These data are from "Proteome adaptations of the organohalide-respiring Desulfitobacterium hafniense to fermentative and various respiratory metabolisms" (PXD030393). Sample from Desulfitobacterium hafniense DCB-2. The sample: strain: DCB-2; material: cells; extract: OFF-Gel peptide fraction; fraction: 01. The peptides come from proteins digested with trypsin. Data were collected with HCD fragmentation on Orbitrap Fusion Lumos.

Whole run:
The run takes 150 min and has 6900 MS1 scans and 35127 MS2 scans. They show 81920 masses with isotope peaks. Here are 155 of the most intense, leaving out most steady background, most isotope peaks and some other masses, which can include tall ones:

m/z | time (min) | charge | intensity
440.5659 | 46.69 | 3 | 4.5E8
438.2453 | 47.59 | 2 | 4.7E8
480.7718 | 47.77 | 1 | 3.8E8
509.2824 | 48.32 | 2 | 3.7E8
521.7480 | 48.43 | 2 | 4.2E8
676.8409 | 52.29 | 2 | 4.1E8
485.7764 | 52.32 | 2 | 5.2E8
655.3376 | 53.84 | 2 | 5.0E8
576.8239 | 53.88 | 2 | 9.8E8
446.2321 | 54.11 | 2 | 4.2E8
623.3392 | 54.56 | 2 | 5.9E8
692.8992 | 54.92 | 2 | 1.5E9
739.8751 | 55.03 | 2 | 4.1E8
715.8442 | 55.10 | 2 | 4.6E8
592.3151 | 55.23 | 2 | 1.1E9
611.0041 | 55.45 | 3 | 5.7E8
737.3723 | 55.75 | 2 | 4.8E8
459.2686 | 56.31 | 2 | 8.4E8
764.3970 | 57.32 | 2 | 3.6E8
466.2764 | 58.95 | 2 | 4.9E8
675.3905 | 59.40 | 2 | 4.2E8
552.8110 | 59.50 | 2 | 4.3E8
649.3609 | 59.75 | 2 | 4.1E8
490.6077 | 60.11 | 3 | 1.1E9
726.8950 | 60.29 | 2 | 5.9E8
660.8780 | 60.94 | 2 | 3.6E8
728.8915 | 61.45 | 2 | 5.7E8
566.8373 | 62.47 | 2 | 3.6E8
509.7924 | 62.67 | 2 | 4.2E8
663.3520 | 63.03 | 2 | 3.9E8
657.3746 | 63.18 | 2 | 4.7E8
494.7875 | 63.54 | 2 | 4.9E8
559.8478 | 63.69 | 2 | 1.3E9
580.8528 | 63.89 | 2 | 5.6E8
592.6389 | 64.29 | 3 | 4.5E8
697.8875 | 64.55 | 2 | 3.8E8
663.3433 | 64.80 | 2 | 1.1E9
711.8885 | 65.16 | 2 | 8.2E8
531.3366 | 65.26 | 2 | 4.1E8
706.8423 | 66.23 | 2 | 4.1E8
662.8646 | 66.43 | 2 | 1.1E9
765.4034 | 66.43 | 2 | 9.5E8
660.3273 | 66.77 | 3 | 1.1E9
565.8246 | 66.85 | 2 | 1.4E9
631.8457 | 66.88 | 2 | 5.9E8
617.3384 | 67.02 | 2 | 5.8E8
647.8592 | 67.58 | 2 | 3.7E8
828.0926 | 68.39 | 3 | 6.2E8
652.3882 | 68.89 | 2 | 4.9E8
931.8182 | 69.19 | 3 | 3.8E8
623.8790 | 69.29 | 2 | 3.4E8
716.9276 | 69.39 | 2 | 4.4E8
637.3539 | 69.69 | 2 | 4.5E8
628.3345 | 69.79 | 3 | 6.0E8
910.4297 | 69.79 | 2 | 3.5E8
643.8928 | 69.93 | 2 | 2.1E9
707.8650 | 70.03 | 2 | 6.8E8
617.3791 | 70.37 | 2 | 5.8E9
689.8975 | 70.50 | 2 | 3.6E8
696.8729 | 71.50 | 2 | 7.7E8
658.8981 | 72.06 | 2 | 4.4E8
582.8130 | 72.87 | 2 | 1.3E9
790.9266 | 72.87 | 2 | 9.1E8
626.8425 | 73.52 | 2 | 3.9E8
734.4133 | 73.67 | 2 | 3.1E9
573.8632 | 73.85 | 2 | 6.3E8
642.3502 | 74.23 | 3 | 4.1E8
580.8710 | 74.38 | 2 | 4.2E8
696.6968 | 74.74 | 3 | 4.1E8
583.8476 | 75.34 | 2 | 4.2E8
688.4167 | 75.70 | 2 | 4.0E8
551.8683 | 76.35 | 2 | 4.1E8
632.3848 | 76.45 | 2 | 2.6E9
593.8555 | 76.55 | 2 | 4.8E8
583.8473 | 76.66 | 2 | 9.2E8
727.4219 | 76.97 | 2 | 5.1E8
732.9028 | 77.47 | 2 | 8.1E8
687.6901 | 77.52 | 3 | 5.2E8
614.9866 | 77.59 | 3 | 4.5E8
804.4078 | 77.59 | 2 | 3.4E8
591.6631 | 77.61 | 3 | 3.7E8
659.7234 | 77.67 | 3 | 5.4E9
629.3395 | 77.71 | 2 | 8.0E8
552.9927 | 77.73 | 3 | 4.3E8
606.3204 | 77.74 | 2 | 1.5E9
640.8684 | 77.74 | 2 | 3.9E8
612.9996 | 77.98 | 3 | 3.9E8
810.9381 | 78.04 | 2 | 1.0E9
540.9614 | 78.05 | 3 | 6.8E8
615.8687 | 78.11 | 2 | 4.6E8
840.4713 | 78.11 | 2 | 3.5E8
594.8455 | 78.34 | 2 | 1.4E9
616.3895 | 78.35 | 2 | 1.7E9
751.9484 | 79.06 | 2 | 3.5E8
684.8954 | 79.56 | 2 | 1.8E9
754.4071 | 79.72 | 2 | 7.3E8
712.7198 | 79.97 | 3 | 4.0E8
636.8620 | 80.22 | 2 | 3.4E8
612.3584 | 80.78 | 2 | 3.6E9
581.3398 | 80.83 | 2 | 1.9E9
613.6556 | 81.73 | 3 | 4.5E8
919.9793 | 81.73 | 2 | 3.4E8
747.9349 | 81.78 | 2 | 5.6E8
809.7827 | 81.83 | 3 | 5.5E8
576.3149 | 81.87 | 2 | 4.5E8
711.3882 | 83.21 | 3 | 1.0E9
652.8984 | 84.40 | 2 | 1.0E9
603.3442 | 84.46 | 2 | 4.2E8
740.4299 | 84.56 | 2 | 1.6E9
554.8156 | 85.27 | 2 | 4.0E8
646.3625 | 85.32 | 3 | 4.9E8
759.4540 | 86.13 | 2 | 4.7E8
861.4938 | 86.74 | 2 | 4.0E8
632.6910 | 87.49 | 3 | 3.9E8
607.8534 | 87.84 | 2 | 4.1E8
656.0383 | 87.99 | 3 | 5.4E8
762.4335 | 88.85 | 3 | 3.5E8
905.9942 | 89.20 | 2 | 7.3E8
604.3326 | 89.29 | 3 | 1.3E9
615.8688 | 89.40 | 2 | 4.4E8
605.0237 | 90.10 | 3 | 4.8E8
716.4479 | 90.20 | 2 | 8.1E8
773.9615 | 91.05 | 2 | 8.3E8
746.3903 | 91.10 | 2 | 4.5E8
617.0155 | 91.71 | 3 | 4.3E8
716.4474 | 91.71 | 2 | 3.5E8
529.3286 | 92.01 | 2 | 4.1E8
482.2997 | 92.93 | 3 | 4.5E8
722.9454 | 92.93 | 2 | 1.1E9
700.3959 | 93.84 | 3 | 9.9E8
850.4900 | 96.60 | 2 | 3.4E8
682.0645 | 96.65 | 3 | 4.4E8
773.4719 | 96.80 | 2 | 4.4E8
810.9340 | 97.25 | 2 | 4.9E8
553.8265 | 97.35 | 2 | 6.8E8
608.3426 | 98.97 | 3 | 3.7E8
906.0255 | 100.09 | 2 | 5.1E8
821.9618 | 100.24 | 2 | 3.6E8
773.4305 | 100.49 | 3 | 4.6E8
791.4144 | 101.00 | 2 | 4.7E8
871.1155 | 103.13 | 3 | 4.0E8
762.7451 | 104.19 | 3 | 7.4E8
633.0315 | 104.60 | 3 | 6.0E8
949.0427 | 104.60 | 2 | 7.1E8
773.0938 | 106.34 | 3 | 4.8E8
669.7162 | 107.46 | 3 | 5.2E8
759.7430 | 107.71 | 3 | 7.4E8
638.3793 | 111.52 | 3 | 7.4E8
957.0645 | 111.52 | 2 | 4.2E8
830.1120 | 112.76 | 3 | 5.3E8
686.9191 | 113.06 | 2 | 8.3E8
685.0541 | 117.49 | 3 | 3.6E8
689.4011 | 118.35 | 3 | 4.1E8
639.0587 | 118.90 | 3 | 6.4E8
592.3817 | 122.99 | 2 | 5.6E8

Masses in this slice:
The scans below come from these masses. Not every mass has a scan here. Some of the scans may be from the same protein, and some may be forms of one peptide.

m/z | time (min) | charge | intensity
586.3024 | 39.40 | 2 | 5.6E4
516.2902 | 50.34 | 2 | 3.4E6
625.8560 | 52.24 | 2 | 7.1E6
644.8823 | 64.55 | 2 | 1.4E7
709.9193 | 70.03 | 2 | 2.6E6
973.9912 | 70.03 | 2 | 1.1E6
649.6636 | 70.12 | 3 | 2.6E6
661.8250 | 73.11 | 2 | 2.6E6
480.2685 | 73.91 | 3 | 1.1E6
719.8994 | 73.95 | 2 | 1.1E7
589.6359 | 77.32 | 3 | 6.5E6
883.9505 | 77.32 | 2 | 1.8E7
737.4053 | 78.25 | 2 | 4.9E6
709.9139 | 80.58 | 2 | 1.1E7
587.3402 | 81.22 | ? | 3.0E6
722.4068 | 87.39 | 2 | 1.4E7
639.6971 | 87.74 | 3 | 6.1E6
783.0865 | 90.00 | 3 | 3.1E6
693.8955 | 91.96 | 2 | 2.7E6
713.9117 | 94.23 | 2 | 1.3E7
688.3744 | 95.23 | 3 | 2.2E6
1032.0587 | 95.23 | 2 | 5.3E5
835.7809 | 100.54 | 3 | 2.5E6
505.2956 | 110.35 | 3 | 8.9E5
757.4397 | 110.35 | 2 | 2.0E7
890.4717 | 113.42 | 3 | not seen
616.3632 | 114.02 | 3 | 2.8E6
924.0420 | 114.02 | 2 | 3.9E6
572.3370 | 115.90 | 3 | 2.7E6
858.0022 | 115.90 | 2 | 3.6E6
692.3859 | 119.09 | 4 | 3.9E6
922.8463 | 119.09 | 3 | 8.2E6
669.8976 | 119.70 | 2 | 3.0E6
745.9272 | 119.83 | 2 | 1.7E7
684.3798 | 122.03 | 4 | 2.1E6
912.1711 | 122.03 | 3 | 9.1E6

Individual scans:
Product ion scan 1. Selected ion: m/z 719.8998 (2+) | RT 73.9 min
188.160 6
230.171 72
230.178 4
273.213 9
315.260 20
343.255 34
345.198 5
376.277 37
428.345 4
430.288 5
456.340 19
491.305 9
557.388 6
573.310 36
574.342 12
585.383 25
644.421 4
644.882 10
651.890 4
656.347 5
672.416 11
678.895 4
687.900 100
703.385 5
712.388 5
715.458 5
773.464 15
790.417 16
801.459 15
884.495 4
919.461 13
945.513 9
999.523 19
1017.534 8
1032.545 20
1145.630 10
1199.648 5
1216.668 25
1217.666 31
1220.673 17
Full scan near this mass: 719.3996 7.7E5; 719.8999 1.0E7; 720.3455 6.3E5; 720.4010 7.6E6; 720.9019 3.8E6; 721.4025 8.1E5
Best match: [TMT6plex]-LLESEM[Oxidation]DK[TMT6plex] (secure, 99%)
Source protein: Chaperone protein ClpB (clpB, B8FXB9)
Matched peaks: 687.900 precursor-CH4SO++, 230.171 cleaved tag, 376.277 y1+, 343.255 b1+, 585.383 b3+, 315.260 a1+, 1032.545 y7-CH4SO+, 456.340 b2+, 999.523 b7-CH4SO+, 790.417 y5-CH4SO+, 801.459 b5+, 773.464 a5+, 919.461 y6-CH4SO+, 574.342 y3-CH4SO+, 672.416 b4+, 491.305 y2+, 557.388 a3+, 703.385 y4-CH4SO+, 428.345 a2+, 644.421 a4+, 884.495 b6-CH4SO+

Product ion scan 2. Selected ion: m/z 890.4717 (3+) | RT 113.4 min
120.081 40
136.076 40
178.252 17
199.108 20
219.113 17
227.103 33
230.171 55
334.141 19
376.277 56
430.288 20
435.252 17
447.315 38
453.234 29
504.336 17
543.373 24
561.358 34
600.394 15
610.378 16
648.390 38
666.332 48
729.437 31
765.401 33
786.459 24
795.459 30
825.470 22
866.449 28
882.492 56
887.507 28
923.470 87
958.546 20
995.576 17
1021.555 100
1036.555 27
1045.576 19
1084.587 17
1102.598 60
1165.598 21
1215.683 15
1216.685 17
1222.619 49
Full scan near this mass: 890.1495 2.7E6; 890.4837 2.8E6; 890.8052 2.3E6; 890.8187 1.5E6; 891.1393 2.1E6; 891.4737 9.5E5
Best match: [TMT6plex]-AYSDVTGLEGYAFAIGGGTYAK[TMT6plex] (secure, 99%)
Source protein: Dipeptidase (Dhaf_2770, B8FX75)
Matched peaks: 923.470 b7+, 882.492 y7+, 376.277 y1+, 230.171 cleaved tag, 1222.619 b10+, 666.332 b4+, 136.076 immonium Y, 120.081 immonium F, 447.315 y2+, 765.401 b5+, 866.449 b6+, 1036.555 b8+, 825.470 y6+, 1165.598 b9+, 430.288 y2-NH3+, 995.576 y8+, 219.113 internal AF, 610.378 y3+

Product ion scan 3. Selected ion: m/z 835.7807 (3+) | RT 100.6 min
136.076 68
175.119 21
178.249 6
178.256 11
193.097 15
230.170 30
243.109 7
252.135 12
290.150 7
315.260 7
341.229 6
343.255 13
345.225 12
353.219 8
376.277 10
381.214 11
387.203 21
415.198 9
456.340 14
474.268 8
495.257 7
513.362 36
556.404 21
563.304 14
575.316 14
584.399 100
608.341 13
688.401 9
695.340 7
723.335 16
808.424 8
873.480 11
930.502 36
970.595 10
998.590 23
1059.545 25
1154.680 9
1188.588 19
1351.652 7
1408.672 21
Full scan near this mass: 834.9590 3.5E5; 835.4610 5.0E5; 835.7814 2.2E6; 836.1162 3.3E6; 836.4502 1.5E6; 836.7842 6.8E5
Best match: [TMT6plex]-LIGAPPGYVGYEEGGQLTEAVR (secure, 99%)
Source protein: Chaperone protein ClpB (clpB, B8FXB9)
Matched peaks: 584.399 b4+, 136.076 immonium Y, 513.362 b3+, 930.502 y9+, 230.170 cleaved tag, 1059.545 y10+, 998.590 b8+, 1408.672 y13+, 175.119 y1+, 556.404 a4+, 1188.588 y11+, 456.340 b2+, 575.316 y5+, 343.255 b1+, 252.135 internal PPG, 345.225 y3+, 873.480 y8+, 970.595 a8+, 415.198 internal PPGY, 1154.680 b10+, 688.401 y6+, 474.268 y4+, 1351.652 y12+, 315.260 a1+, 243.109 internal GGQ

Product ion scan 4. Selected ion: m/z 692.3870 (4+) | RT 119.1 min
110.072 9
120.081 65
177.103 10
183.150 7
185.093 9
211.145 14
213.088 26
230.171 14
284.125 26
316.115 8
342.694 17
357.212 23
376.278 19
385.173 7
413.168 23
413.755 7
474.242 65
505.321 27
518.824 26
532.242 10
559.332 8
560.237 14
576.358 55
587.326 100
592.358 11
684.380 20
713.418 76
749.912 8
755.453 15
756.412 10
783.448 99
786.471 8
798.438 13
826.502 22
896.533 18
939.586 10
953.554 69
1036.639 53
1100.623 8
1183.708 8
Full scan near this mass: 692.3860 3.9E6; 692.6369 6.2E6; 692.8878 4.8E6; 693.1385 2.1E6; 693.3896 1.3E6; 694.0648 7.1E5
Best match: [TMT6plex]-EDIPVLGFAPDAEFPLIHAEK[TMT6plex] (secure, 99%)
Source protein: Dipeptidase (Dhaf_2770, B8FX75)
Matched peaks: 587.326 b3+, 783.448 b5+, 713.418 y4+, 953.554 b7+, 120.081 immonium F, 474.242 b2+, 576.358 y3+, 1036.639 y7+, 505.321 y2+, 213.088 internal PD, 518.824 y7++, 284.125 internal APD, 413.168 internal PDAE, 357.212 y4++, 826.502 y5+, 684.380 b4+, 376.278 y1+, 896.533 b6+, 755.453 a5+, 230.171 cleaved tag, 560.237 internal PDAEF, 211.145 internal IP, 798.438 y12++, 592.358 y8++, 939.586 y6+, 185.093 internal PD-CO, 110.072 immonium H, 316.115 internal DAE, 749.912 y11++, 559.332 a3+, 1183.708 y8+, 1100.623 b8+, 183.150 internal IP-CO, 413.755 y5++

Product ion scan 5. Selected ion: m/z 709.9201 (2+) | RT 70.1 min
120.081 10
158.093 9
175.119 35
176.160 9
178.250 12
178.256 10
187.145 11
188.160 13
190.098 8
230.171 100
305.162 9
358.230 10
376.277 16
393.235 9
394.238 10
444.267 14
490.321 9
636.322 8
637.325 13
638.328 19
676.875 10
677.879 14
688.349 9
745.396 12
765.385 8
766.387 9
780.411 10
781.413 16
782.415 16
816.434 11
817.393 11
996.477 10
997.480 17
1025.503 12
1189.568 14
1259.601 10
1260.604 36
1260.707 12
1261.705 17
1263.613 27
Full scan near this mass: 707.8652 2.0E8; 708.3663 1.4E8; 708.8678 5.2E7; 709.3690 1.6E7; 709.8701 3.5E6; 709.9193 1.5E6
Best match: [TMT6plex]-QAGSDEILK[TMT6plex] (favoured, 65%)
Source protein: tRNA-2-methylthio-N(6)-dimethylallyladenosine synthase (miaB, Q24X58), if the peptide is right
Matched peaks: 230.171 cleaved tag, 376.277 y1+, 817.393 b6+, 358.230 b1+, 688.349 b5+

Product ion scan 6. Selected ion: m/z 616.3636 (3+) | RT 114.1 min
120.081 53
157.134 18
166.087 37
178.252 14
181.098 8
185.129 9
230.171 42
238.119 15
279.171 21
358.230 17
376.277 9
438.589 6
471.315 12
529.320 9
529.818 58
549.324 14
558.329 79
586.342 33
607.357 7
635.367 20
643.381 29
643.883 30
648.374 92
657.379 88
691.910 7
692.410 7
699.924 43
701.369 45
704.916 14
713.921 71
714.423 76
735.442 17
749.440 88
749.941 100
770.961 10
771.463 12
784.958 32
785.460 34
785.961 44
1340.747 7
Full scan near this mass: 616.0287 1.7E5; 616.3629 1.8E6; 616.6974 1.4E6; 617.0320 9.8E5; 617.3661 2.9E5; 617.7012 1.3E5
Best match: [TMT6plex]-GALDDK[TMT6plex]GPTLAALF (secure, 99%)
Source protein: Dipeptidase (Dhaf_2770, B8FX75)
Matched peaks: 749.941 b11++ 13C, 648.374 b9-H2O++, 749.440 b11++, 657.379 b9++, 558.329 b7++, 714.423 y7-H2O+, 713.921 b10++, 529.818 b6++, 120.081 immonium F, 701.369 b5+, 785.961 b12++ 13C2, 230.171 cleaved tag, 166.087 y1+, 785.460 b12++ 13C, 586.342 b4+, 784.958 b12++, 279.171 y2+, 157.134 internal AL-CO, 358.230 b2+, 704.916 b10-H2O++, 549.324 b7-H2O++, 471.315 b3+, 185.129 internal AL

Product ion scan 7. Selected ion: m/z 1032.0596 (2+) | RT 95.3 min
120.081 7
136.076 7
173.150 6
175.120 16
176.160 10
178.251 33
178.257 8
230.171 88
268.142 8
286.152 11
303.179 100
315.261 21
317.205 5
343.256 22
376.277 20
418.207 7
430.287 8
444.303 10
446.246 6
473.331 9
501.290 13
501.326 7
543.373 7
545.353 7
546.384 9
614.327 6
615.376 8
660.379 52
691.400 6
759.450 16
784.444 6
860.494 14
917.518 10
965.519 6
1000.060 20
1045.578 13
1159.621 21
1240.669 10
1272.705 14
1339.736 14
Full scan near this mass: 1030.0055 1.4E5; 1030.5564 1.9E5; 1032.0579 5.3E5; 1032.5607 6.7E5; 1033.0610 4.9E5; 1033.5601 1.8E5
Best match: [TMT6plex]-LTTDVTGQNLIM[Oxidation]LDQR (secure, 99%)
Source protein: Polypeptide-transport-associated domain protein FtsQ-type (Dhaf_4059, B8FT53)
Matched peaks: 303.179 y2+, 230.171 cleaved tag, 660.379 b4+, 343.256 b1+, 1159.621 b9+, 315.261 a1+, 1000.060 precursor-CH4SO++, 759.450 b5+, 175.120 y1+, 860.494 b6+, 1272.705 b10+, 1339.736 y12-CH4SO+, 1045.578 b8+, 286.152 y2-NH3+, 1240.669 y11-CH4SO+, 444.303 b2+, 917.518 b7+, 545.353 b3+, 418.207 y3+, 614.327 y5-CH4SO+

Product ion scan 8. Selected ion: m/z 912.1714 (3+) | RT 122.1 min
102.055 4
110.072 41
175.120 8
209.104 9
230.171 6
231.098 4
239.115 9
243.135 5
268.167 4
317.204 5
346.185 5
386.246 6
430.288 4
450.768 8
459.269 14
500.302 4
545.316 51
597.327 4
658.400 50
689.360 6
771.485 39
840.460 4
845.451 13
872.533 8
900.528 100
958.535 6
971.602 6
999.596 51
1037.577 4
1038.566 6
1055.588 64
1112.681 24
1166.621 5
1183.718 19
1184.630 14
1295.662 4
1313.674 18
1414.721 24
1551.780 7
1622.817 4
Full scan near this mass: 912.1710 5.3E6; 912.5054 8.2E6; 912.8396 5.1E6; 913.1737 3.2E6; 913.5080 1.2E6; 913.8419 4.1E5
Best match: [TMT6plex]-SLDILEVLAHTEEPLGVTEIGNR (secure, 99%)
Source protein: Glycerol operon regulatory protein (Dhaf_4386, B8FVI9)
Matched peaks: 900.528 b6+, 1055.588 y10+, 545.316 b3+, 999.596 b7+, 658.400 b4+, 110.072 immonium H, 771.485 b5+, 1112.681 b8+, 1414.721 y13+, 1183.718 b9+, 1313.674 y12+, 459.269 y4+, 1184.630 y11+, 845.451 y8+, 209.104 internal AH, 239.115 internal HT, 872.533 a6+, 175.120 y1+, 1551.780 y14+, 689.360 y6+, 1038.566 y10-NH3+, 958.535 y9+, 971.602 a7+, 230.171 cleaved tag, 317.204 b1+, 346.185 y3+, 243.135 internal LE, 1166.621 y11-H2O+, 1622.817 y15+, 231.098 internal TE, 268.167 internal PLG, 1295.662 y12-H2O+, 430.288 b2+, 1037.577 y10-H2O+, 840.460 b13++, 597.327 internal PLGVTE, 102.055 immonium E

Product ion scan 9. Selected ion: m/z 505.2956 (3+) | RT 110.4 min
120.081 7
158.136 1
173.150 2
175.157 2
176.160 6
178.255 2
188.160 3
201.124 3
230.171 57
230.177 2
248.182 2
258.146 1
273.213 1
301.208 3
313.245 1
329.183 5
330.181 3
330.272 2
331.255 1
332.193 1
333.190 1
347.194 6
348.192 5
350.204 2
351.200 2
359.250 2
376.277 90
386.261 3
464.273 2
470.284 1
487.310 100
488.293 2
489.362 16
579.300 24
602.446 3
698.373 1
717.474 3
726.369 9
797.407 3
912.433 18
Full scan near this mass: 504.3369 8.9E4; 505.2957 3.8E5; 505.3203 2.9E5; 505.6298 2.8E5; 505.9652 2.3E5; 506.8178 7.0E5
Best match: [TMT6plex]-AYDFADLLK[TMT6plex] (secure, 99%)
Source protein: tRNA-2-methylthio-N(6)-dimethylallyladenosine synthase (miaB, Q24X58)
Matched peaks: 376.277 y1+, 230.171 cleaved tag, 579.300 b3+, 912.433 b6+, 489.362 y2+, 726.369 b4+, 120.081 immonium F, 717.474 y4+, 301.208 b1+, 602.446 y3+, 797.407 b5+, 464.273 b2+, 359.250 y1-NH3+, 698.373 a4+, 273.213 a1+

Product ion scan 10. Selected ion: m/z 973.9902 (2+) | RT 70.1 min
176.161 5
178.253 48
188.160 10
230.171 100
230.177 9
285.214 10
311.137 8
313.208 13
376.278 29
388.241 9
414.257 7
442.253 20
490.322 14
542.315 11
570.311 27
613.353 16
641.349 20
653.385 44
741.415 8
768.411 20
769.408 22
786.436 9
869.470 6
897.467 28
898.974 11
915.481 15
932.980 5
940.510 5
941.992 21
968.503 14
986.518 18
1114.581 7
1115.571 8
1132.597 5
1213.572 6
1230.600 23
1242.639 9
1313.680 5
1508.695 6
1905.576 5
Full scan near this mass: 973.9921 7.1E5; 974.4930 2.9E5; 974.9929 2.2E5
Best match: [TMT6plex]-M[Oxidation]EQAQQAFDYNK[TMT6plex] (secure, 99%)
Source protein: Chaperone protein ClpB (clpB, B8FXB9)
Matched peaks: 230.171 cleaved tag, 653.385 y3+, 376.278 y1+, 897.467 y5-H2O+, 570.311 b3-CH4SO+, 1230.600 b9-CH4SO+, 769.408 b5-CH4SO+, 941.992 precursor-CH4SO++, 442.253 b2-CH4SO+, 768.411 y4+, 641.349 b4-CH4SO+, 986.518 y6+, 915.481 y5+, 968.503 y6-H2O+, 490.322 y2+, 1242.639 y8+, 1115.571 b8-CH4SO+, 1114.581 y7+, 1313.680 y9+

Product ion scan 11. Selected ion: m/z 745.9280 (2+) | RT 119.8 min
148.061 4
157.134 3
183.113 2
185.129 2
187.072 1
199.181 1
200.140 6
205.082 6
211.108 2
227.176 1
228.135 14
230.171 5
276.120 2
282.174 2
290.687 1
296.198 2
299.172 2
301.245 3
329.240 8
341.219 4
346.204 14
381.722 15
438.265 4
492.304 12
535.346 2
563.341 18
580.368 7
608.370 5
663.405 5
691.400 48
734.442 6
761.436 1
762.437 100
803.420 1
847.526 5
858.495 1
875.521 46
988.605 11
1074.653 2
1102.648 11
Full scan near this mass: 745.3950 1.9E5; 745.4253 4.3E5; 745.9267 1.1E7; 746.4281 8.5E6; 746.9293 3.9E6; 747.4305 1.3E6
Best match: [TMT6plex]-VYAQAILNLAGE (secure, 99%)
Source protein: Dipeptidase (Dhaf_2770, B8FX75)
Matched peaks: 762.437 b5+, 691.400 b4+, 875.521 b6+, 563.341 b3+, 228.135 internal LN, 492.304 b2+, 988.605 b7+, 1102.648 b8+, 329.240 b1+, 734.442 a5+, 205.082 y2+, 200.140 internal LN-CO, 230.171 cleaved tag, 663.405 a4+, 847.526 a6+, 341.219 internal ILN, 148.061 y1+, 301.245 a1+, 157.134 internal AI-CO, 185.129 internal AI, 299.172 internal NLA, 276.120 y3+, 1074.653 a8+, 535.346 a3+, 858.495 b6-NH3+, 199.181 internal IL-CO, 227.176 internal IL, 187.072 y2-H2O+

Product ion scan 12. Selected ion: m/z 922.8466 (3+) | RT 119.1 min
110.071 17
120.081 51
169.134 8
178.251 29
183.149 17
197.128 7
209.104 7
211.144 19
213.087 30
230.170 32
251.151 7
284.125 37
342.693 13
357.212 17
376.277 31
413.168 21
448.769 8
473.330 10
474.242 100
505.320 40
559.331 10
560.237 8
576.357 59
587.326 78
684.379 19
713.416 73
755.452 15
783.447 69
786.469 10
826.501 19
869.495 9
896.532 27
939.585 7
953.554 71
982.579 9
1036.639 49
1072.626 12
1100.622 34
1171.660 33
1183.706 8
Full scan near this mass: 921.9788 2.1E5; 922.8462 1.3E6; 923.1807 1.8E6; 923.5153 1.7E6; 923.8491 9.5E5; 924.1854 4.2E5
Same neutral mass as scan 4, at another charge and at about the same time. Recurring here: that scan's y2+, y3+, y4+, y4++, y5+, y6+, y7+ and y8+.
Best match: [TMT6plex]-EDIPVLGFAPDAEFPLIHAEK[TMT6plex] (secure, 99%)
Source protein: Dipeptidase (Dhaf_2770, B8FX75)
Matched peaks: 474.242 b2+, 587.326 b3+, 713.416 y4+, 953.554 b7+, 783.447 b5+, 576.357 y3+, 120.081 immonium F, 1036.639 y7+, 505.320 y2+, 284.125 internal APD, 1100.622 b8+, 1171.660 b9+, 230.170 cleaved tag, 376.277 y1+, 213.087 internal PD, 896.532 b6+, 413.168 internal PDAE, 826.501 y5+, 211.144 internal IP, 684.379 b4+, 110.071 immonium H, 183.149 internal IP-CO, 357.212 y4++, 755.452 a5+, 1072.626 a8+, 559.331 a3+, 169.134 internal PV-CO, 560.237 internal PDAEF, 1183.706 y8+, 209.104 internal HA, 197.128 internal PV, 251.151 internal IH, 939.585 y6+

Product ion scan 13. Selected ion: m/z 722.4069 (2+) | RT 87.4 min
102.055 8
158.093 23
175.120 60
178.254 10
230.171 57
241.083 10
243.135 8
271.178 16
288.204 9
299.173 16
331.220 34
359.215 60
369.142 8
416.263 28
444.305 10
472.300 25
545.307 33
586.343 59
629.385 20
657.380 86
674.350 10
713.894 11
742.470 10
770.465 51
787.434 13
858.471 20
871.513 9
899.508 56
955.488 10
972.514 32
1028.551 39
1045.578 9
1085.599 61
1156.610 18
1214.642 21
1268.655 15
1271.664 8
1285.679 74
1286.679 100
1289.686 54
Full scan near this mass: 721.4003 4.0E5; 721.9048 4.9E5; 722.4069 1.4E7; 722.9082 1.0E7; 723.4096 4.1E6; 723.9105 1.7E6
Best match: [TMT6plex]-ELNALEEQLR (secure, 99%)
Source protein: Chaperone protein ClpB (clpB, B8FXB9)
Matched peaks: 657.380 b4+, 1085.599 y9+, 175.120 y1+, 359.215 b1+, 586.343 b3+, 230.171 cleaved tag, 899.508 b6+, 770.465 b5+, 1028.551 b7+, 331.220 a1+, 545.307 y4+, 972.514 y8+, 416.263 y3+, 472.300 b2+, 158.093 y1-NH3+, 858.471 y7+, 629.385 a4+, 1156.610 b8+, 271.178 y2-NH3+, 299.173 internal LNA, 787.434 y6+, 713.894 precursor-NH3++, 444.305 a2+, 955.488 y8-NH3+, 674.350 y5+, 742.470 a5+, 288.204 y2+, 871.513 a6+, 243.135 internal LE, 102.055 immonium E

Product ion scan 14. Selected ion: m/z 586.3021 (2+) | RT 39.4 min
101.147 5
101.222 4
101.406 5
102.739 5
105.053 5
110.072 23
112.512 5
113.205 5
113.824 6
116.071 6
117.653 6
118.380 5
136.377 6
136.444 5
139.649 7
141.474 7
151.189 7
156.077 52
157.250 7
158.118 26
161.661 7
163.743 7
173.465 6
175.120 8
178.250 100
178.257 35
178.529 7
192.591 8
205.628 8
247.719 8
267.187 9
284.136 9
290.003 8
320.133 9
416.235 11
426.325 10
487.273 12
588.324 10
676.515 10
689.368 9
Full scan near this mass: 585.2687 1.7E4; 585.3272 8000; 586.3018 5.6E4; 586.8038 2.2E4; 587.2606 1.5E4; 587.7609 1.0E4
Best match: unknown

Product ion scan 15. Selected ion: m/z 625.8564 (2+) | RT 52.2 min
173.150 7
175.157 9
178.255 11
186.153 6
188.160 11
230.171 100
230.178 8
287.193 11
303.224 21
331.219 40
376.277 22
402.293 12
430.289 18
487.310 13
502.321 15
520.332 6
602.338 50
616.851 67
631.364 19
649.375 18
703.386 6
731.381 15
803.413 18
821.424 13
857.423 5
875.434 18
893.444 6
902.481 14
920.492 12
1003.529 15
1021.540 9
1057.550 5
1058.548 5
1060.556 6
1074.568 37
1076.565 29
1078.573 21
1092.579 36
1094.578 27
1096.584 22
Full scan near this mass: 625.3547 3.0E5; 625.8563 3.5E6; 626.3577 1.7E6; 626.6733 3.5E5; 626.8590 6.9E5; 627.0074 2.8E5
Best match: EK[TMT6plex]DEGSK[TMT6plex] (probable, 90%)
Source protein: Chaperone protein ClpB (clpB, B8FXB9)
Matched peaks: 230.171 cleaved tag, 616.851 precursor-H2O++, 602.338 b3+, 376.277 y1+, 631.364 y4-H2O+, 875.434 b6+, 649.375 y4+, 731.381 b4+, 502.321 y3-H2O+, 487.310 b2+, 520.332 y3+, 703.386 a4+, 857.423 b6-H2O+

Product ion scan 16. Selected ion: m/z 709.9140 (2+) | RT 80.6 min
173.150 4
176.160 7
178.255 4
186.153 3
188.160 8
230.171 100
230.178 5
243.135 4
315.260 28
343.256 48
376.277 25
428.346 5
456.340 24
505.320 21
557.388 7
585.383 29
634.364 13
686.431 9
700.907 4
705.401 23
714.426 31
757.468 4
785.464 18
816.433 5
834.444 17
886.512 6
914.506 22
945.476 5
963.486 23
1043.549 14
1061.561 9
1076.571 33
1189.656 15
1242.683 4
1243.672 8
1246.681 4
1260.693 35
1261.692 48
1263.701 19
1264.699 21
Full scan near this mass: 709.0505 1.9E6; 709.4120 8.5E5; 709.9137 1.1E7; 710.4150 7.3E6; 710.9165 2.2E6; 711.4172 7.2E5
Best match: [TMT6plex]-LLEEAEEK[TMT6plex] (secure, 99%)
Source protein: tRNA-2-methylthio-N(6)-dimethylallyladenosine synthase (miaB, Q24X58)
Matched peaks: 230.171 cleaved tag, 343.256 b1+, 1076.571 y7+, 714.426 b4+, 585.383 b3+, 315.260 a1+, 376.277 y1+, 456.340 b2+, 705.401 y4+, 963.486 y6+, 914.506 b6+, 505.320 y2+, 785.464 b5+, 834.444 y5+, 1043.549 b7+, 634.364 y3+, 686.431 a4+, 557.388 a3+, 886.512 a6+, 428.346 a2+, 945.476 y6-H2O+, 816.433 y5-H2O+, 700.907 precursor-H2O++, 757.468 a5+, 243.135 internal LE

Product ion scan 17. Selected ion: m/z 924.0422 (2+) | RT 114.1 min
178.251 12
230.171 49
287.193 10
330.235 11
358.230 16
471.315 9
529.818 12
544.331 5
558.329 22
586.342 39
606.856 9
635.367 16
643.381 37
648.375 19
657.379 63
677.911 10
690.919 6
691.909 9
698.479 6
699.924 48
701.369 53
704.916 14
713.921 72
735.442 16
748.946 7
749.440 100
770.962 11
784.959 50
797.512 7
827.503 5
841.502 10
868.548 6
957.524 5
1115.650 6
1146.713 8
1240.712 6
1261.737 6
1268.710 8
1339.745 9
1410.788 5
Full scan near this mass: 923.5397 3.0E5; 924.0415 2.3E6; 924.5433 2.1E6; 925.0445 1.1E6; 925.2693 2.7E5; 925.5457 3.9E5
Same neutral mass as scan 6, in a different charge state and at about the same time. The peaks in common include scan 6's b3+, b4+, b5+, b7++, b9++, b10++, b11++ and b12++.
Best match: [TMT6plex]-GALDDK[TMT6plex]GPTLAALF (secure, 99%)
Source protein: Dipeptidase (Dhaf_2770, B8FX75)
Matched peaks: 749.440 b11++, 713.921 b10++, 657.379 b9++, 701.369 b5+, 784.959 b12++, 230.171 cleaved tag, 586.342 b4+, 558.329 b7++, 648.375 b9-H2O++, 358.230 b2+, 704.916 b10-H2O++, 330.235 a2+, 287.193 b1+, 841.502 b13++, 471.315 b3+, 606.856 b8++, 1146.713 y9+, 1115.650 b7+, 1261.737 y10+

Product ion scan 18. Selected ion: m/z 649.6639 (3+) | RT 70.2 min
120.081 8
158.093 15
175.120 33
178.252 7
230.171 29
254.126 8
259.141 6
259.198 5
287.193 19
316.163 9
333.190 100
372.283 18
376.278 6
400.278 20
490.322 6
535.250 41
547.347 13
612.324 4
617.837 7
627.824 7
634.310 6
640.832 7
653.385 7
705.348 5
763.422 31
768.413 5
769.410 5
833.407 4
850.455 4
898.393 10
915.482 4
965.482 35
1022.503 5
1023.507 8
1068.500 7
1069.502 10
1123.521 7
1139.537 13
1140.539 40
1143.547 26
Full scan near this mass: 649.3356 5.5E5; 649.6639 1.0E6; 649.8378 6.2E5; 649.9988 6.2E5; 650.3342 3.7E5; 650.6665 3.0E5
Same neutral mass as scan 10, in a different charge state and at about the same time. Recurring here: that scan's y1+, y2+, y3+, y4+ and y5+.
Best match: [TMT6plex]-M[Oxidation]EQAQQAFDYNK[TMT6plex] (probable, 90%)
Source protein: Chaperone protein ClpB (clpB, B8FXB9)
Matched peaks: 230.171 cleaved tag, 120.081 immonium F, 653.385 y3+, 634.310 b3+, 376.278 y1+, 490.322 y2+, 769.410 b5-CH4SO+, 705.348 b4+, 768.413 y4+, 833.407 b5+, 915.482 y5+
Probable co-eluting peptide: [TMT6plex]-GIFTDSDGTR (2+), giving 175.120 y1+, 333.190 y3+, 400.278 b2+, 535.250 y5+, 547.347 b3+, 763.422 b5+, 850.455 b6+, 898.393 y8+, 965.482 b7+, 1022.503 b8+

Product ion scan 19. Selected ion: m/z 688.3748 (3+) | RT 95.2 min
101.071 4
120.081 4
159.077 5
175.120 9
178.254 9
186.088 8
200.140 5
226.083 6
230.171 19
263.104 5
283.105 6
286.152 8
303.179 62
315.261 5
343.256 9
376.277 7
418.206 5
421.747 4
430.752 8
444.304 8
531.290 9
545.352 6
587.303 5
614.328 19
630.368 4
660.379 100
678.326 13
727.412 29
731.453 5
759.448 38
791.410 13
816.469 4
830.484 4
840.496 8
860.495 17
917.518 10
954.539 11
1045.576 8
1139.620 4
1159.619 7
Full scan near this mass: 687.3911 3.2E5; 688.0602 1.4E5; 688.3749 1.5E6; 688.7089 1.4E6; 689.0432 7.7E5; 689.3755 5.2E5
Same neutral mass as scan 7, at another charge and at about the same time. Shared peaks include scan 7's b5+, b6+, b7+, b8+, b9+, y1+, y2+ and y3+.
Best match: [TMT6plex]-LTTDVTGQNLIM[Oxidation]LDQR (secure, 99%)
Source protein: Polypeptide-transport-associated domain protein FtsQ-type (Dhaf_4059, B8FT53)
Matched peaks: 660.379 b4+, 303.179 y2+, 759.448 b5+, 727.412 y6-CH4SO+, 614.328 y5-CH4SO+, 230.171 cleaved tag, 860.495 b6+, 678.326 y5+, 791.410 y6+, 954.539 y8-CH4SO+, 917.518 b7+, 175.120 y1+, 343.256 b1+, 531.290 y4+, 840.496 y7-CH4SO+, 444.304 b2+, 186.088 internal GQ, 286.152 y2-NH3+, 1045.576 b8+, 1159.619 b9+, 545.352 b3+, 159.077 internal TG, 418.206 y3+, 731.453 a5+, 315.261 a1+, 101.071 immonium Q, 1139.620 y10-CH4SO+

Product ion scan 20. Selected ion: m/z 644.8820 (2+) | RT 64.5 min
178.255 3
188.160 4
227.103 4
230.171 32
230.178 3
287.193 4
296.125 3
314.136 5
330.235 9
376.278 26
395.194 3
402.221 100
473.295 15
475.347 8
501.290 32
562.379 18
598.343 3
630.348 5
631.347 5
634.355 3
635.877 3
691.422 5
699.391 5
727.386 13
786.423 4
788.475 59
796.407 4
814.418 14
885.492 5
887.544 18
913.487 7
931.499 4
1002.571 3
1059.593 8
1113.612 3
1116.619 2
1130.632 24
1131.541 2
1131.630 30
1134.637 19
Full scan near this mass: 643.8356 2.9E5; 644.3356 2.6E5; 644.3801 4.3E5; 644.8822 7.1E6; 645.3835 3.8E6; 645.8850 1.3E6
Best match: [TMT6plex]-GDVPESVK[TMT6plex] (secure, 99%)
Source protein: Chaperone protein ClpB (clpB, B8FXB9)
Matched peaks: 402.221 b2+, 788.475 y5+, 230.171 cleaved tag, 501.290 b3+, 376.278 y1+, 887.544 y6+, 562.379 y3+, 473.295 a3+, 814.418 b6+, 727.386 b5+, 475.347 y2+, 913.487 b7+, 699.391 a5+, 691.422 y4+, 885.492 a7+, 314.136 internal PES, 796.407 b6-H2O+, 227.103 internal PE, 786.423 a6+, 287.193 b1+, 1002.571 y7+, 598.343 b4+, 635.877 precursor-H2O++, 296.125 internal PES-H2O

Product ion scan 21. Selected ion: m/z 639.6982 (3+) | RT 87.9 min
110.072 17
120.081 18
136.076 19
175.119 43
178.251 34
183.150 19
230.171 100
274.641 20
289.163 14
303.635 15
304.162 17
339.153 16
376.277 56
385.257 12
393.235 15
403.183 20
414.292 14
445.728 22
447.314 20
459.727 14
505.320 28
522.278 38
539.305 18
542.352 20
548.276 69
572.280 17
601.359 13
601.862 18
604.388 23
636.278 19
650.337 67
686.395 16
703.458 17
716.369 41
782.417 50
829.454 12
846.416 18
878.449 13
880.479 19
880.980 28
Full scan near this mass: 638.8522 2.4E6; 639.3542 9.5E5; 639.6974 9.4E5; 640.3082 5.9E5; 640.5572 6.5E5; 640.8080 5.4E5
Best match: [TMT6plex]-IEEDLANLK[TMT6plex]EER (probable, 90%)
Source protein: Chaperone protein ClpB (clpB, B8FXB9)
Matched peaks: 230.171 cleaved tag, 175.119 y1+, 716.369 b4+, 601.862 y8++ 13C, 304.162 y2+, 601.359 y8++, 829.454 b5+

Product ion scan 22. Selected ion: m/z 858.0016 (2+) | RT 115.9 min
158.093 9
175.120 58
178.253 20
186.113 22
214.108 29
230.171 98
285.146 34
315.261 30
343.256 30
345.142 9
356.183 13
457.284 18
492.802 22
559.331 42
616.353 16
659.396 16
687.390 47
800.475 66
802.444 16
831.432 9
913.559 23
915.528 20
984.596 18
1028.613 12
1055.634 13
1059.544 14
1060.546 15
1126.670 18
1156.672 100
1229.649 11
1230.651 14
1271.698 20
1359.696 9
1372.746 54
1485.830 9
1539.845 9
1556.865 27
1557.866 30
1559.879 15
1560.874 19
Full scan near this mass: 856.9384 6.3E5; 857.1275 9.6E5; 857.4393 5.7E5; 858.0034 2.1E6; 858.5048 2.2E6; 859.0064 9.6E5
Best match: [TMT6plex]-ITDGAIIAAAVLSDR (secure, 99%)
Source protein: Chaperone protein ClpB (clpB, B8FXB9)
Matched peaks: 1156.672 y12+, 230.171 cleaved tag, 800.475 b6+, 175.120 y1+, 1372.746 y14+, 687.390 b5+, 559.331 b3+, 315.261 a1+, 343.256 b1+, 913.559 b7+, 915.528 y9+, 1271.698 y13+, 984.596 b8+, 1126.670 b10+, 659.396 a5+, 802.444 y8+, 616.353 b4+, 1055.634 b9+, 1028.613 y10+, 158.093 y1-NH3+, 345.142 internal TDGA

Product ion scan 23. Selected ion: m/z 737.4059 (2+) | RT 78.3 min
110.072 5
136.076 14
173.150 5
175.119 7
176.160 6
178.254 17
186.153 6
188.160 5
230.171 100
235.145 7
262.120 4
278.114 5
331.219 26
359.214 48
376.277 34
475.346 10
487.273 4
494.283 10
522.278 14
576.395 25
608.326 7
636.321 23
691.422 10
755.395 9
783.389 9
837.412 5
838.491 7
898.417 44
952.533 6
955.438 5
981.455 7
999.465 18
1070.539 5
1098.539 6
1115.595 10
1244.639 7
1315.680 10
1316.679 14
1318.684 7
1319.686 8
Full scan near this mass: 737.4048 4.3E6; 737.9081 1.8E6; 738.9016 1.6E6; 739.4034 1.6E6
Best match: [TMT6plex]-EYNFDTVK[TMT6plex] (secure, 99%)
Source protein: PTS lactose transporter subunit IIC (DSY1020, Q24YT3)
Matched peaks: 230.171 cleaved tag, 359.214 b1+, 898.417 b5+, 376.277 y1+, 331.219 a1+, 576.395 y3+, 636.321 b3+, 999.465 b6+, 522.278 b2+, 136.076 immonium Y, 475.346 y2+, 1115.595 y7+, 494.283 a2+, 691.422 y4+, 783.389 b4+, 755.395 a4+, 608.326 a3+, 838.491 y5+, 981.455 b6-H2O+, 952.533 y6+, 1098.539 b7+, 278.114 internal YN, 1070.539 a7+, 262.120 internal NF

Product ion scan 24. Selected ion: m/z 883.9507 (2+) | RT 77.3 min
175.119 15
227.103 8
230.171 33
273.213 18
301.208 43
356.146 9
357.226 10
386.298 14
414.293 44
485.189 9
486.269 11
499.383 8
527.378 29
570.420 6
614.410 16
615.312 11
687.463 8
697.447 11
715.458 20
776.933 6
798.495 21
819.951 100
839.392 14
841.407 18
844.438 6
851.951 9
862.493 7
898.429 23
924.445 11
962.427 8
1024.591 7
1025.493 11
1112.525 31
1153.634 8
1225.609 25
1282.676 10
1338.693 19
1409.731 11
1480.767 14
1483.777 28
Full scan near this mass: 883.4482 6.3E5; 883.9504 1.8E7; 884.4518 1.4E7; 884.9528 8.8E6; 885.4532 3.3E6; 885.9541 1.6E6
Best match: [TMT6plex]-ALLSTM[Oxidation]PEEEVM[Oxidation]R (secure, 99%)
Source protein: Glycerol operon regulatory protein (Dhaf_4386, B8FVI9)
Matched peaks: 414.293 b2+, 301.208 b1+, 230.171 cleaved tag, 527.378 b3+, 798.495 b6-CH4SO+, 715.458 b5+, 273.213 a1+, 841.407 y7-CH4SO+, 614.410 b4+, 175.119 y1+, 386.298 a2+, 697.447 b5-H2O+, 615.312 y5-CH4SO+, 486.269 y4-CH4SO+, 1282.676 b10-CH4SO+, 357.226 y3-CH4SO+, 356.146 internal PEE, 851.951 precursor-CH4SO++, 485.189 internal PEEE, 499.383 a3+, 687.463 a5+, 1153.634 b9-CH4SO+, 862.493 b6+, 1024.591 b8-CH4SO+

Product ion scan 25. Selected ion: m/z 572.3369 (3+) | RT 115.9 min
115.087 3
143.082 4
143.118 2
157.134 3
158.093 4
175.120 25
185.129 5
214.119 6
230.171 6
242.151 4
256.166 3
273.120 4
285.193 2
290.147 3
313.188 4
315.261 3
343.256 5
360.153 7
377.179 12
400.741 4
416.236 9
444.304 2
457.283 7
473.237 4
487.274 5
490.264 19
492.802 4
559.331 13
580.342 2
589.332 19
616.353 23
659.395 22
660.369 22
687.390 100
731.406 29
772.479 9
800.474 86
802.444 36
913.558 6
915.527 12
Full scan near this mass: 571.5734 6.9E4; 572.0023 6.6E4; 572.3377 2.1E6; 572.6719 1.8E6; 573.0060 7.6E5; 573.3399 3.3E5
Same neutral mass as scan 22, at another charge and at about the same time. Shared peaks include that scan's b3+, b4+, b5+, b6+, b7+, y1+, y8+ and y9+.
Best match: [TMT6plex]-ITDGAIIAAAVLSDR (secure, 99%)
Source protein: Chaperone protein ClpB (clpB, B8FXB9)
Matched peaks: 687.390 b5+, 800.474 b6+, 802.444 y8+, 731.406 y7+, 175.120 y1+, 616.353 b4+, 660.369 y6+, 659.395 a5+, 490.264 y4+, 589.332 y5+, 559.331 b3+, 915.527 y9+, 377.179 y3+, 772.479 a6+, 360.153 y3-NH3+, 214.119 internal AAA, 913.558 b7+, 230.171 cleaved tag, 185.129 internal AI, 343.256 b1+, 273.120 y2-NH3+, 158.093 y1-NH3+, 473.237 y4-NH3+, 242.151 internal GAI, 143.082 internal AA, 313.188 internal AAAV, 115.087 internal AA-CO, 290.147 y2+, 157.134 internal AI-CO, 315.261 a1+, 256.166 internal IAA, 444.304 b2+

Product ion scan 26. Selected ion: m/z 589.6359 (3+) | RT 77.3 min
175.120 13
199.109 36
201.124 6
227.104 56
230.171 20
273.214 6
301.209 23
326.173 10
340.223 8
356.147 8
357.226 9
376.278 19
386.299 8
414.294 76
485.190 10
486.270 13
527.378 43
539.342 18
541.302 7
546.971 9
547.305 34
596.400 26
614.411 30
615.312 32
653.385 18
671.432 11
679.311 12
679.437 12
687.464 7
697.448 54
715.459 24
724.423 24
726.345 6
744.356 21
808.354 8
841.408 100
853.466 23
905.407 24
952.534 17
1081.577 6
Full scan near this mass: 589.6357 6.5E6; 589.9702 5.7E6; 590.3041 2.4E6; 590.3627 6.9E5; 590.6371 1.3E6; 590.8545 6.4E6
The same neutral mass as scan 24, in a different charge state and at about the same time. Recurring here: scan 24's b1+, b2+, b3+, b4+, b5+ and y1+.
Best match: [TMT6plex]-ALLSTM[Oxidation]PEEEVM[Oxidation]R (secure, 99%)
Source protein: Glycerol operon regulatory protein (Dhaf_4386, B8FVI9)
Matched peaks: 841.408 y7-CH4SO+, 414.294 b2+, 697.448 b5-H2O+, 527.378 b3+, 615.312 y5-CH4SO+, 614.411 b4+, 596.400 b4-H2O+, 905.407 y7+, 715.459 b5+, 301.209 b1+, 744.356 y6-CH4SO+, 230.171 cleaved tag, 175.120 y1+, 486.270 y4-CH4SO+, 679.311 y5+, 485.190 internal PEEE, 357.226 y3-CH4SO+, 356.147 internal PEE, 808.354 y6+, 386.299 a2+, 687.464 a5+, 273.214 a1+

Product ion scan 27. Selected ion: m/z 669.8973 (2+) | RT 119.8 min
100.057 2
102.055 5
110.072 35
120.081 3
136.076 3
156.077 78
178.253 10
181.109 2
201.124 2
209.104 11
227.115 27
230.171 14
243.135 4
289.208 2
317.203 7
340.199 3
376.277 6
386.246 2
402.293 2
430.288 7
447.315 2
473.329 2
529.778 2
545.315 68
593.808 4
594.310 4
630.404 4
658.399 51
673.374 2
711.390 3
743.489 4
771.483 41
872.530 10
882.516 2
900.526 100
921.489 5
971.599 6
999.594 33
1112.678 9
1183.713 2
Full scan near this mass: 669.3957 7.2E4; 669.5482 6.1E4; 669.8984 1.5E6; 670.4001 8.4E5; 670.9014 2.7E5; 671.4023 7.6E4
Relative to scan 8, this peptide measures about 1395.71 Da lighter. The peaks in common include that scan's b2+, b3+, b4+, b5+, b6+, b7+, b8+ and b9+.
Best match: [TMT6plex]-SLDILEVLAH (secure, 99%)
Source protein: Glycerol operon regulatory protein (Dhaf_4386, B8FVI9)
Matched peaks: 900.526 b6+, 156.077 y1+, 545.315 b3+, 658.399 b4+, 771.483 b5+, 110.072 immonium H, 999.594 b7+, 227.115 y2+, 230.171 cleaved tag, 209.104 y2-H2O+, 872.530 a6+, 1112.678 b8+, 430.288 b2+, 317.203 b1+, 971.599 a7+, 102.055 immonium E, 743.489 a5+, 243.135 internal LE, 630.404 a4+, 340.199 y3+, 289.208 a1+, 1183.713 b9+, 402.293 a2+, 882.516 b6-H2O+

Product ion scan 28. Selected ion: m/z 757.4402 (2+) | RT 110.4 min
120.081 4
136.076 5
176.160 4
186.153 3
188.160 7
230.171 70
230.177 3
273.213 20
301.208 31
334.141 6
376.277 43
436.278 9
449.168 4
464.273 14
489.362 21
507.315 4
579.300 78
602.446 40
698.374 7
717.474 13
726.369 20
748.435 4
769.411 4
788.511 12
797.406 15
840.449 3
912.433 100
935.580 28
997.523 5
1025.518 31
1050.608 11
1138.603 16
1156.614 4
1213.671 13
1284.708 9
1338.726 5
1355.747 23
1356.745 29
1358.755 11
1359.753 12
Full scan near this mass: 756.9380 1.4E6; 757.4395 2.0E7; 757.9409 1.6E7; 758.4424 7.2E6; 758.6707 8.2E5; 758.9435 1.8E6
Same neutral mass as scan 9, at another charge and at about the same time. The peaks in common include scan 9's b3+, b4+, b5+, b6+, y1+, y2+, y3+ and y4+.
Best match: [TMT6plex]-AYDFADLLK[TMT6plex] (secure, 99%)
Source protein: tRNA-2-methylthio-N(6)-dimethylallyladenosine synthase (miaB, Q24X58)
Matched peaks: 912.433 b6+, 579.300 b3+, 230.171 cleaved tag, 376.277 y1+, 602.446 y3+, 301.208 b1+, 1025.518 b7+, 935.580 y6+, 489.362 y2+, 273.213 a1+, 726.369 b4+, 1138.603 b8+, 797.406 b5+, 464.273 b2+, 717.474 y4+, 1213.671 y8+, 788.511 y5+, 1050.608 y7+, 436.278 a2+, 698.374 a4+, 334.141 internal DFA, 997.523 a7+, 136.076 immonium Y, 769.411 a5+, 449.168 internal DFAD, 748.435 precursor-H2O++, 120.081 immonium F

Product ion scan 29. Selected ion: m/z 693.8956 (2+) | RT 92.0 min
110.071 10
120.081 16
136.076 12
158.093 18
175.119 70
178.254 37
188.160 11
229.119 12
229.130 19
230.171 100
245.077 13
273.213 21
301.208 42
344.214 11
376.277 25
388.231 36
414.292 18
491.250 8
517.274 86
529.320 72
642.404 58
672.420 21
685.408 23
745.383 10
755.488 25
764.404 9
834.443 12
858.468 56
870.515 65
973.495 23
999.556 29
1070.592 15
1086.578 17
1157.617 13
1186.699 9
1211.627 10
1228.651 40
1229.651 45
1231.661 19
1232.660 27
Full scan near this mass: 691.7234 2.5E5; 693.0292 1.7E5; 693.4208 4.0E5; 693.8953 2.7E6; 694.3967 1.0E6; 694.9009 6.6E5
Best match: [TMT6plex]-AIDLIDEAAAR (secure, 99%)
Source protein: Chaperone protein ClpB (clpB, B8FXB9)
Matched peaks: 230.171 cleaved tag, 517.274 y5+, 529.320 b3+, 175.119 y1+, 870.515 b6+, 642.404 b4+, 858.468 y8+, 301.208 b1+, 388.231 y4+, 999.556 b7+, 755.488 b5+, 973.495 y9+, 273.213 a1+, 229.130 y2-NH3+, 158.093 y1-NH3+, 414.292 b2+, 1086.578 y10+, 1070.592 b8+, 245.077 internal DE, 229.119 internal ID, 745.383 y7+

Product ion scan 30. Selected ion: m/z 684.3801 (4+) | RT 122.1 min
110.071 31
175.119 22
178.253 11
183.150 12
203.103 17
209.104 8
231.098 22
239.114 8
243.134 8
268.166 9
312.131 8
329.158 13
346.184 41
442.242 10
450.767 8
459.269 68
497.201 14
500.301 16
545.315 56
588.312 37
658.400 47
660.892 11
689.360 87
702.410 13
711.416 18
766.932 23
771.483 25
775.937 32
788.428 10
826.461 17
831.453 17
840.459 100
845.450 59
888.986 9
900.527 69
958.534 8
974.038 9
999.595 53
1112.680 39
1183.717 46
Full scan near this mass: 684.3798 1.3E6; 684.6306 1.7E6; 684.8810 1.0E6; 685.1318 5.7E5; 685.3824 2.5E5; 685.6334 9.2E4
Same neutral mass as scan 8, at another charge and at about the same time. Recurring here: scan 8's b9+, b13++, y1+, y3+, y4+, y6+, y8+ and y9+.
Best match: [TMT6plex]-SLDILEVLAHTEEPLGVTEIGNR (secure, 99%)
Source protein: Glycerol operon regulatory protein (Dhaf_4386, B8FVI9)
Matched peaks: 840.459 b13++, 689.360 y6+, 900.527 b6+, 459.269 y4+, 845.450 y8+, 545.315 b3+, 999.595 b7+, 658.400 b4+, 1183.717 b9+, 346.184 y3+, 1112.680 b8+, 588.312 y5+, 775.937 b12++, 110.071 immonium H, 771.483 b5+, 766.932 b12-H2O++, 175.119 y1+, 231.098 internal TE, 711.416 b11++, 203.103 internal TE-CO, 831.453 b13-H2O++, 497.201 internal HTEE, 329.158 y3-NH3+, 702.410 b11-H2O++, 660.892 b10++, 788.428 y7+, 442.242 y4-NH3+, 888.986 b14++, 268.166 internal PLG, 974.038 b16++, 958.534 y9+, 209.104 internal AH, 239.114 internal HT, 243.134 internal LE

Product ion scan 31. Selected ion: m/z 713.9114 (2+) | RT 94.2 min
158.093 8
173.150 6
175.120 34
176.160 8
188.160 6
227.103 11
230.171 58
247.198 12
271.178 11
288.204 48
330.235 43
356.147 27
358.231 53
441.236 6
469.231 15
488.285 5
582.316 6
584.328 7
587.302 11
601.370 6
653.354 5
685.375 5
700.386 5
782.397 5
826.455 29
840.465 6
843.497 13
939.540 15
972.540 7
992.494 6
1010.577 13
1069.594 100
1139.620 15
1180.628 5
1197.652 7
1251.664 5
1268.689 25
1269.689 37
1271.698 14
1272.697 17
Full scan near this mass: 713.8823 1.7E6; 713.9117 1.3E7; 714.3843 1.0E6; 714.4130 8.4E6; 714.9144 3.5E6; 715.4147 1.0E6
Best match: [TMT6plex]-QPEEILAEIR (secure, 99%)
Source protein: tRNA-2-methylthio-N(6)-dimethylallyladenosine synthase (miaB, Q24X58)
Matched peaks: 1069.594 y9+, 230.171 cleaved tag, 358.231 b1+, 288.204 y2+, 330.235 a1+, 175.120 y1+, 826.455 b5+, 356.147 internal PEE, 469.231 internal PEEI, 1139.620 b8+, 939.540 b6+, 843.497 y7+, 1010.577 b7+, 227.103 internal PE, 271.178 y2-NH3+, 158.093 y1-NH3+, 584.328 b3+, 972.540 y8+, 601.370 y5+, 582.316 internal PEEIL, 653.354 internal PEEILA, 488.285 y4+

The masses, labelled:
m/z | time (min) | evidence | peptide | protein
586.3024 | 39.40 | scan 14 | unknown | -
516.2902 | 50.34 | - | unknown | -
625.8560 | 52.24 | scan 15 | EK[TMT6plex]DEGSK[TMT6plex] | clpB
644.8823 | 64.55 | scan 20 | [TMT6plex]-GDVPESVK[TMT6plex] | clpB
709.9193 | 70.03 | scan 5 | [TMT6plex]-QAGSDEILK[TMT6plex] (uncertain) | miaB, if the peptide is right
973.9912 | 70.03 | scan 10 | [TMT6plex]-M[Oxidation]EQAQQAFDYNK[TMT6plex] | clpB
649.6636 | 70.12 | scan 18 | [TMT6plex]-M[Oxidation]EQAQQAFDYNK[TMT6plex] | clpB
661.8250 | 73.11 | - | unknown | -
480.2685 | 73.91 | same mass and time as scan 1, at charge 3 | [TMT6plex]-LLESEM[Oxidation]DK[TMT6plex] | clpB
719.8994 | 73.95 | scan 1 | [TMT6plex]-LLESEM[Oxidation]DK[TMT6plex] | clpB
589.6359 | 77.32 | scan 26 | [TMT6plex]-ALLSTM[Oxidation]PEEEVM[Oxidation]R | Glycerol operon regulatory protein (B8FVI9)
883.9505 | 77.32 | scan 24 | [TMT6plex]-ALLSTM[Oxidation]PEEEVM[Oxidation]R | Glycerol operon regulatory protein (B8FVI9)
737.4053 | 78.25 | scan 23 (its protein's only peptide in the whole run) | [TMT6plex]-EYNFDTVK[TMT6plex] | PTS lactose transporter subunit IIC (Q24YT3) (rests on one peptide)
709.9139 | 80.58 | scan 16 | [TMT6plex]-LLEEAEEK[TMT6plex] | miaB
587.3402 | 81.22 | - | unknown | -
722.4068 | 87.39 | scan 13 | [TMT6plex]-ELNALEEQLR | clpB
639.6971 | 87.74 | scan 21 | [TMT6plex]-IEEDLANLK[TMT6plex]EER | clpB
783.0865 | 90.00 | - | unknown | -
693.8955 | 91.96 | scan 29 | [TMT6plex]-AIDLIDEAAAR | clpB
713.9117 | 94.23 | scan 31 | [TMT6plex]-QPEEILAEIR | miaB
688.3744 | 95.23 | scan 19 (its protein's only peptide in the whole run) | [TMT6plex]-LTTDVTGQNLIM[Oxidation]LDQR | Polypeptide-transport-associated domain protein FtsQ-type (B8FT53) (rests on one peptide)
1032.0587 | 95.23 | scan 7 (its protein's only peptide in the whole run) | [TMT6plex]-LTTDVTGQNLIM[Oxidation]LDQR | Polypeptide-transport-associated domain protein FtsQ-type (B8FT53) (rests on one peptide)
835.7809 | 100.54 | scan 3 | [TMT6plex]-LIGAPPGYVGYEEGGQLTEAVR | clpB
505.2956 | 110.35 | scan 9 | [TMT6plex]-AYDFADLLK[TMT6plex] | miaB
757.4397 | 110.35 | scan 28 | [TMT6plex]-AYDFADLLK[TMT6plex] | miaB
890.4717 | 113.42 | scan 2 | [TMT6plex]-AYSDVTGLEGYAFAIGGGTYAK[TMT6plex] | Dipeptidase (B8FX75)
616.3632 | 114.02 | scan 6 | [TMT6plex]-GALDDK[TMT6plex]GPTLAALF | Dipeptidase (B8FX75)
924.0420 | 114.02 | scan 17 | [TMT6plex]-GALDDK[TMT6plex]GPTLAALF | Dipeptidase (B8FX75)
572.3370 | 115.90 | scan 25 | [TMT6plex]-ITDGAIIAAAVLSDR | clpB
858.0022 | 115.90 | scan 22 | [TMT6plex]-ITDGAIIAAAVLSDR | clpB
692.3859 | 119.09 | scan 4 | [TMT6plex]-EDIPVLGFAPDAEFPLIHAEK[TMT6plex] | Dipeptidase (B8FX75)
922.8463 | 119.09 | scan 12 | [TMT6plex]-EDIPVLGFAPDAEFPLIHAEK[TMT6plex] | Dipeptidase (B8FX75)
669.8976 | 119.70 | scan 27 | [TMT6plex]-SLDILEVLAH | Glycerol operon regulatory protein (B8FVI9)
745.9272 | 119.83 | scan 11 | [TMT6plex]-VYAQAILNLAGE | Dipeptidase (B8FX75)
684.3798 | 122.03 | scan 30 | [TMT6plex]-SLDILEVLAHTEEPLGVTEIGNR | Glycerol operon regulatory protein (B8FVI9)
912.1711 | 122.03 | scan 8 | [TMT6plex]-SLDILEVLAHTEEPLGVTEIGNR | Glycerol operon regulatory protein (B8FVI9)

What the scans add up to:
- Scans 1, 3, 10, 13, 15, 18, 20, 21, 22, 25 and 29: 9 peptides of Chaperone protein ClpB (clpB, B8FXB9). These scans cover residues 229-236, 367-381, 392-402, 434-440, 446-457, 488-499, 514-523, 554-561 and 649-670 of its 864 residues.
- Scans 2, 4, 6, 11, 12 and 17: 4 peptides of Dipeptidase (Dhaf_2770, B8FX75). These scans cover residues 115-128, 166-186, 398-419 and 456-467 of its 467 residues.
- Scans 8, 24, 26, 27 and 30: 3 peptides of Glycerol operon regulatory protein (Dhaf_4386, B8FVI9). These scans cover residues 12-34 and 144-156 of its 257 residues.
- Scans 9, 16, 28 and 31: 3 peptides of tRNA-2-methylthio-N(6)-dimethylallyladenosine synthase (miaB, Q24X58). These scans cover residues 120-127, 182-191 and 218-226 of its 447 residues. Scan 5 may belong here too.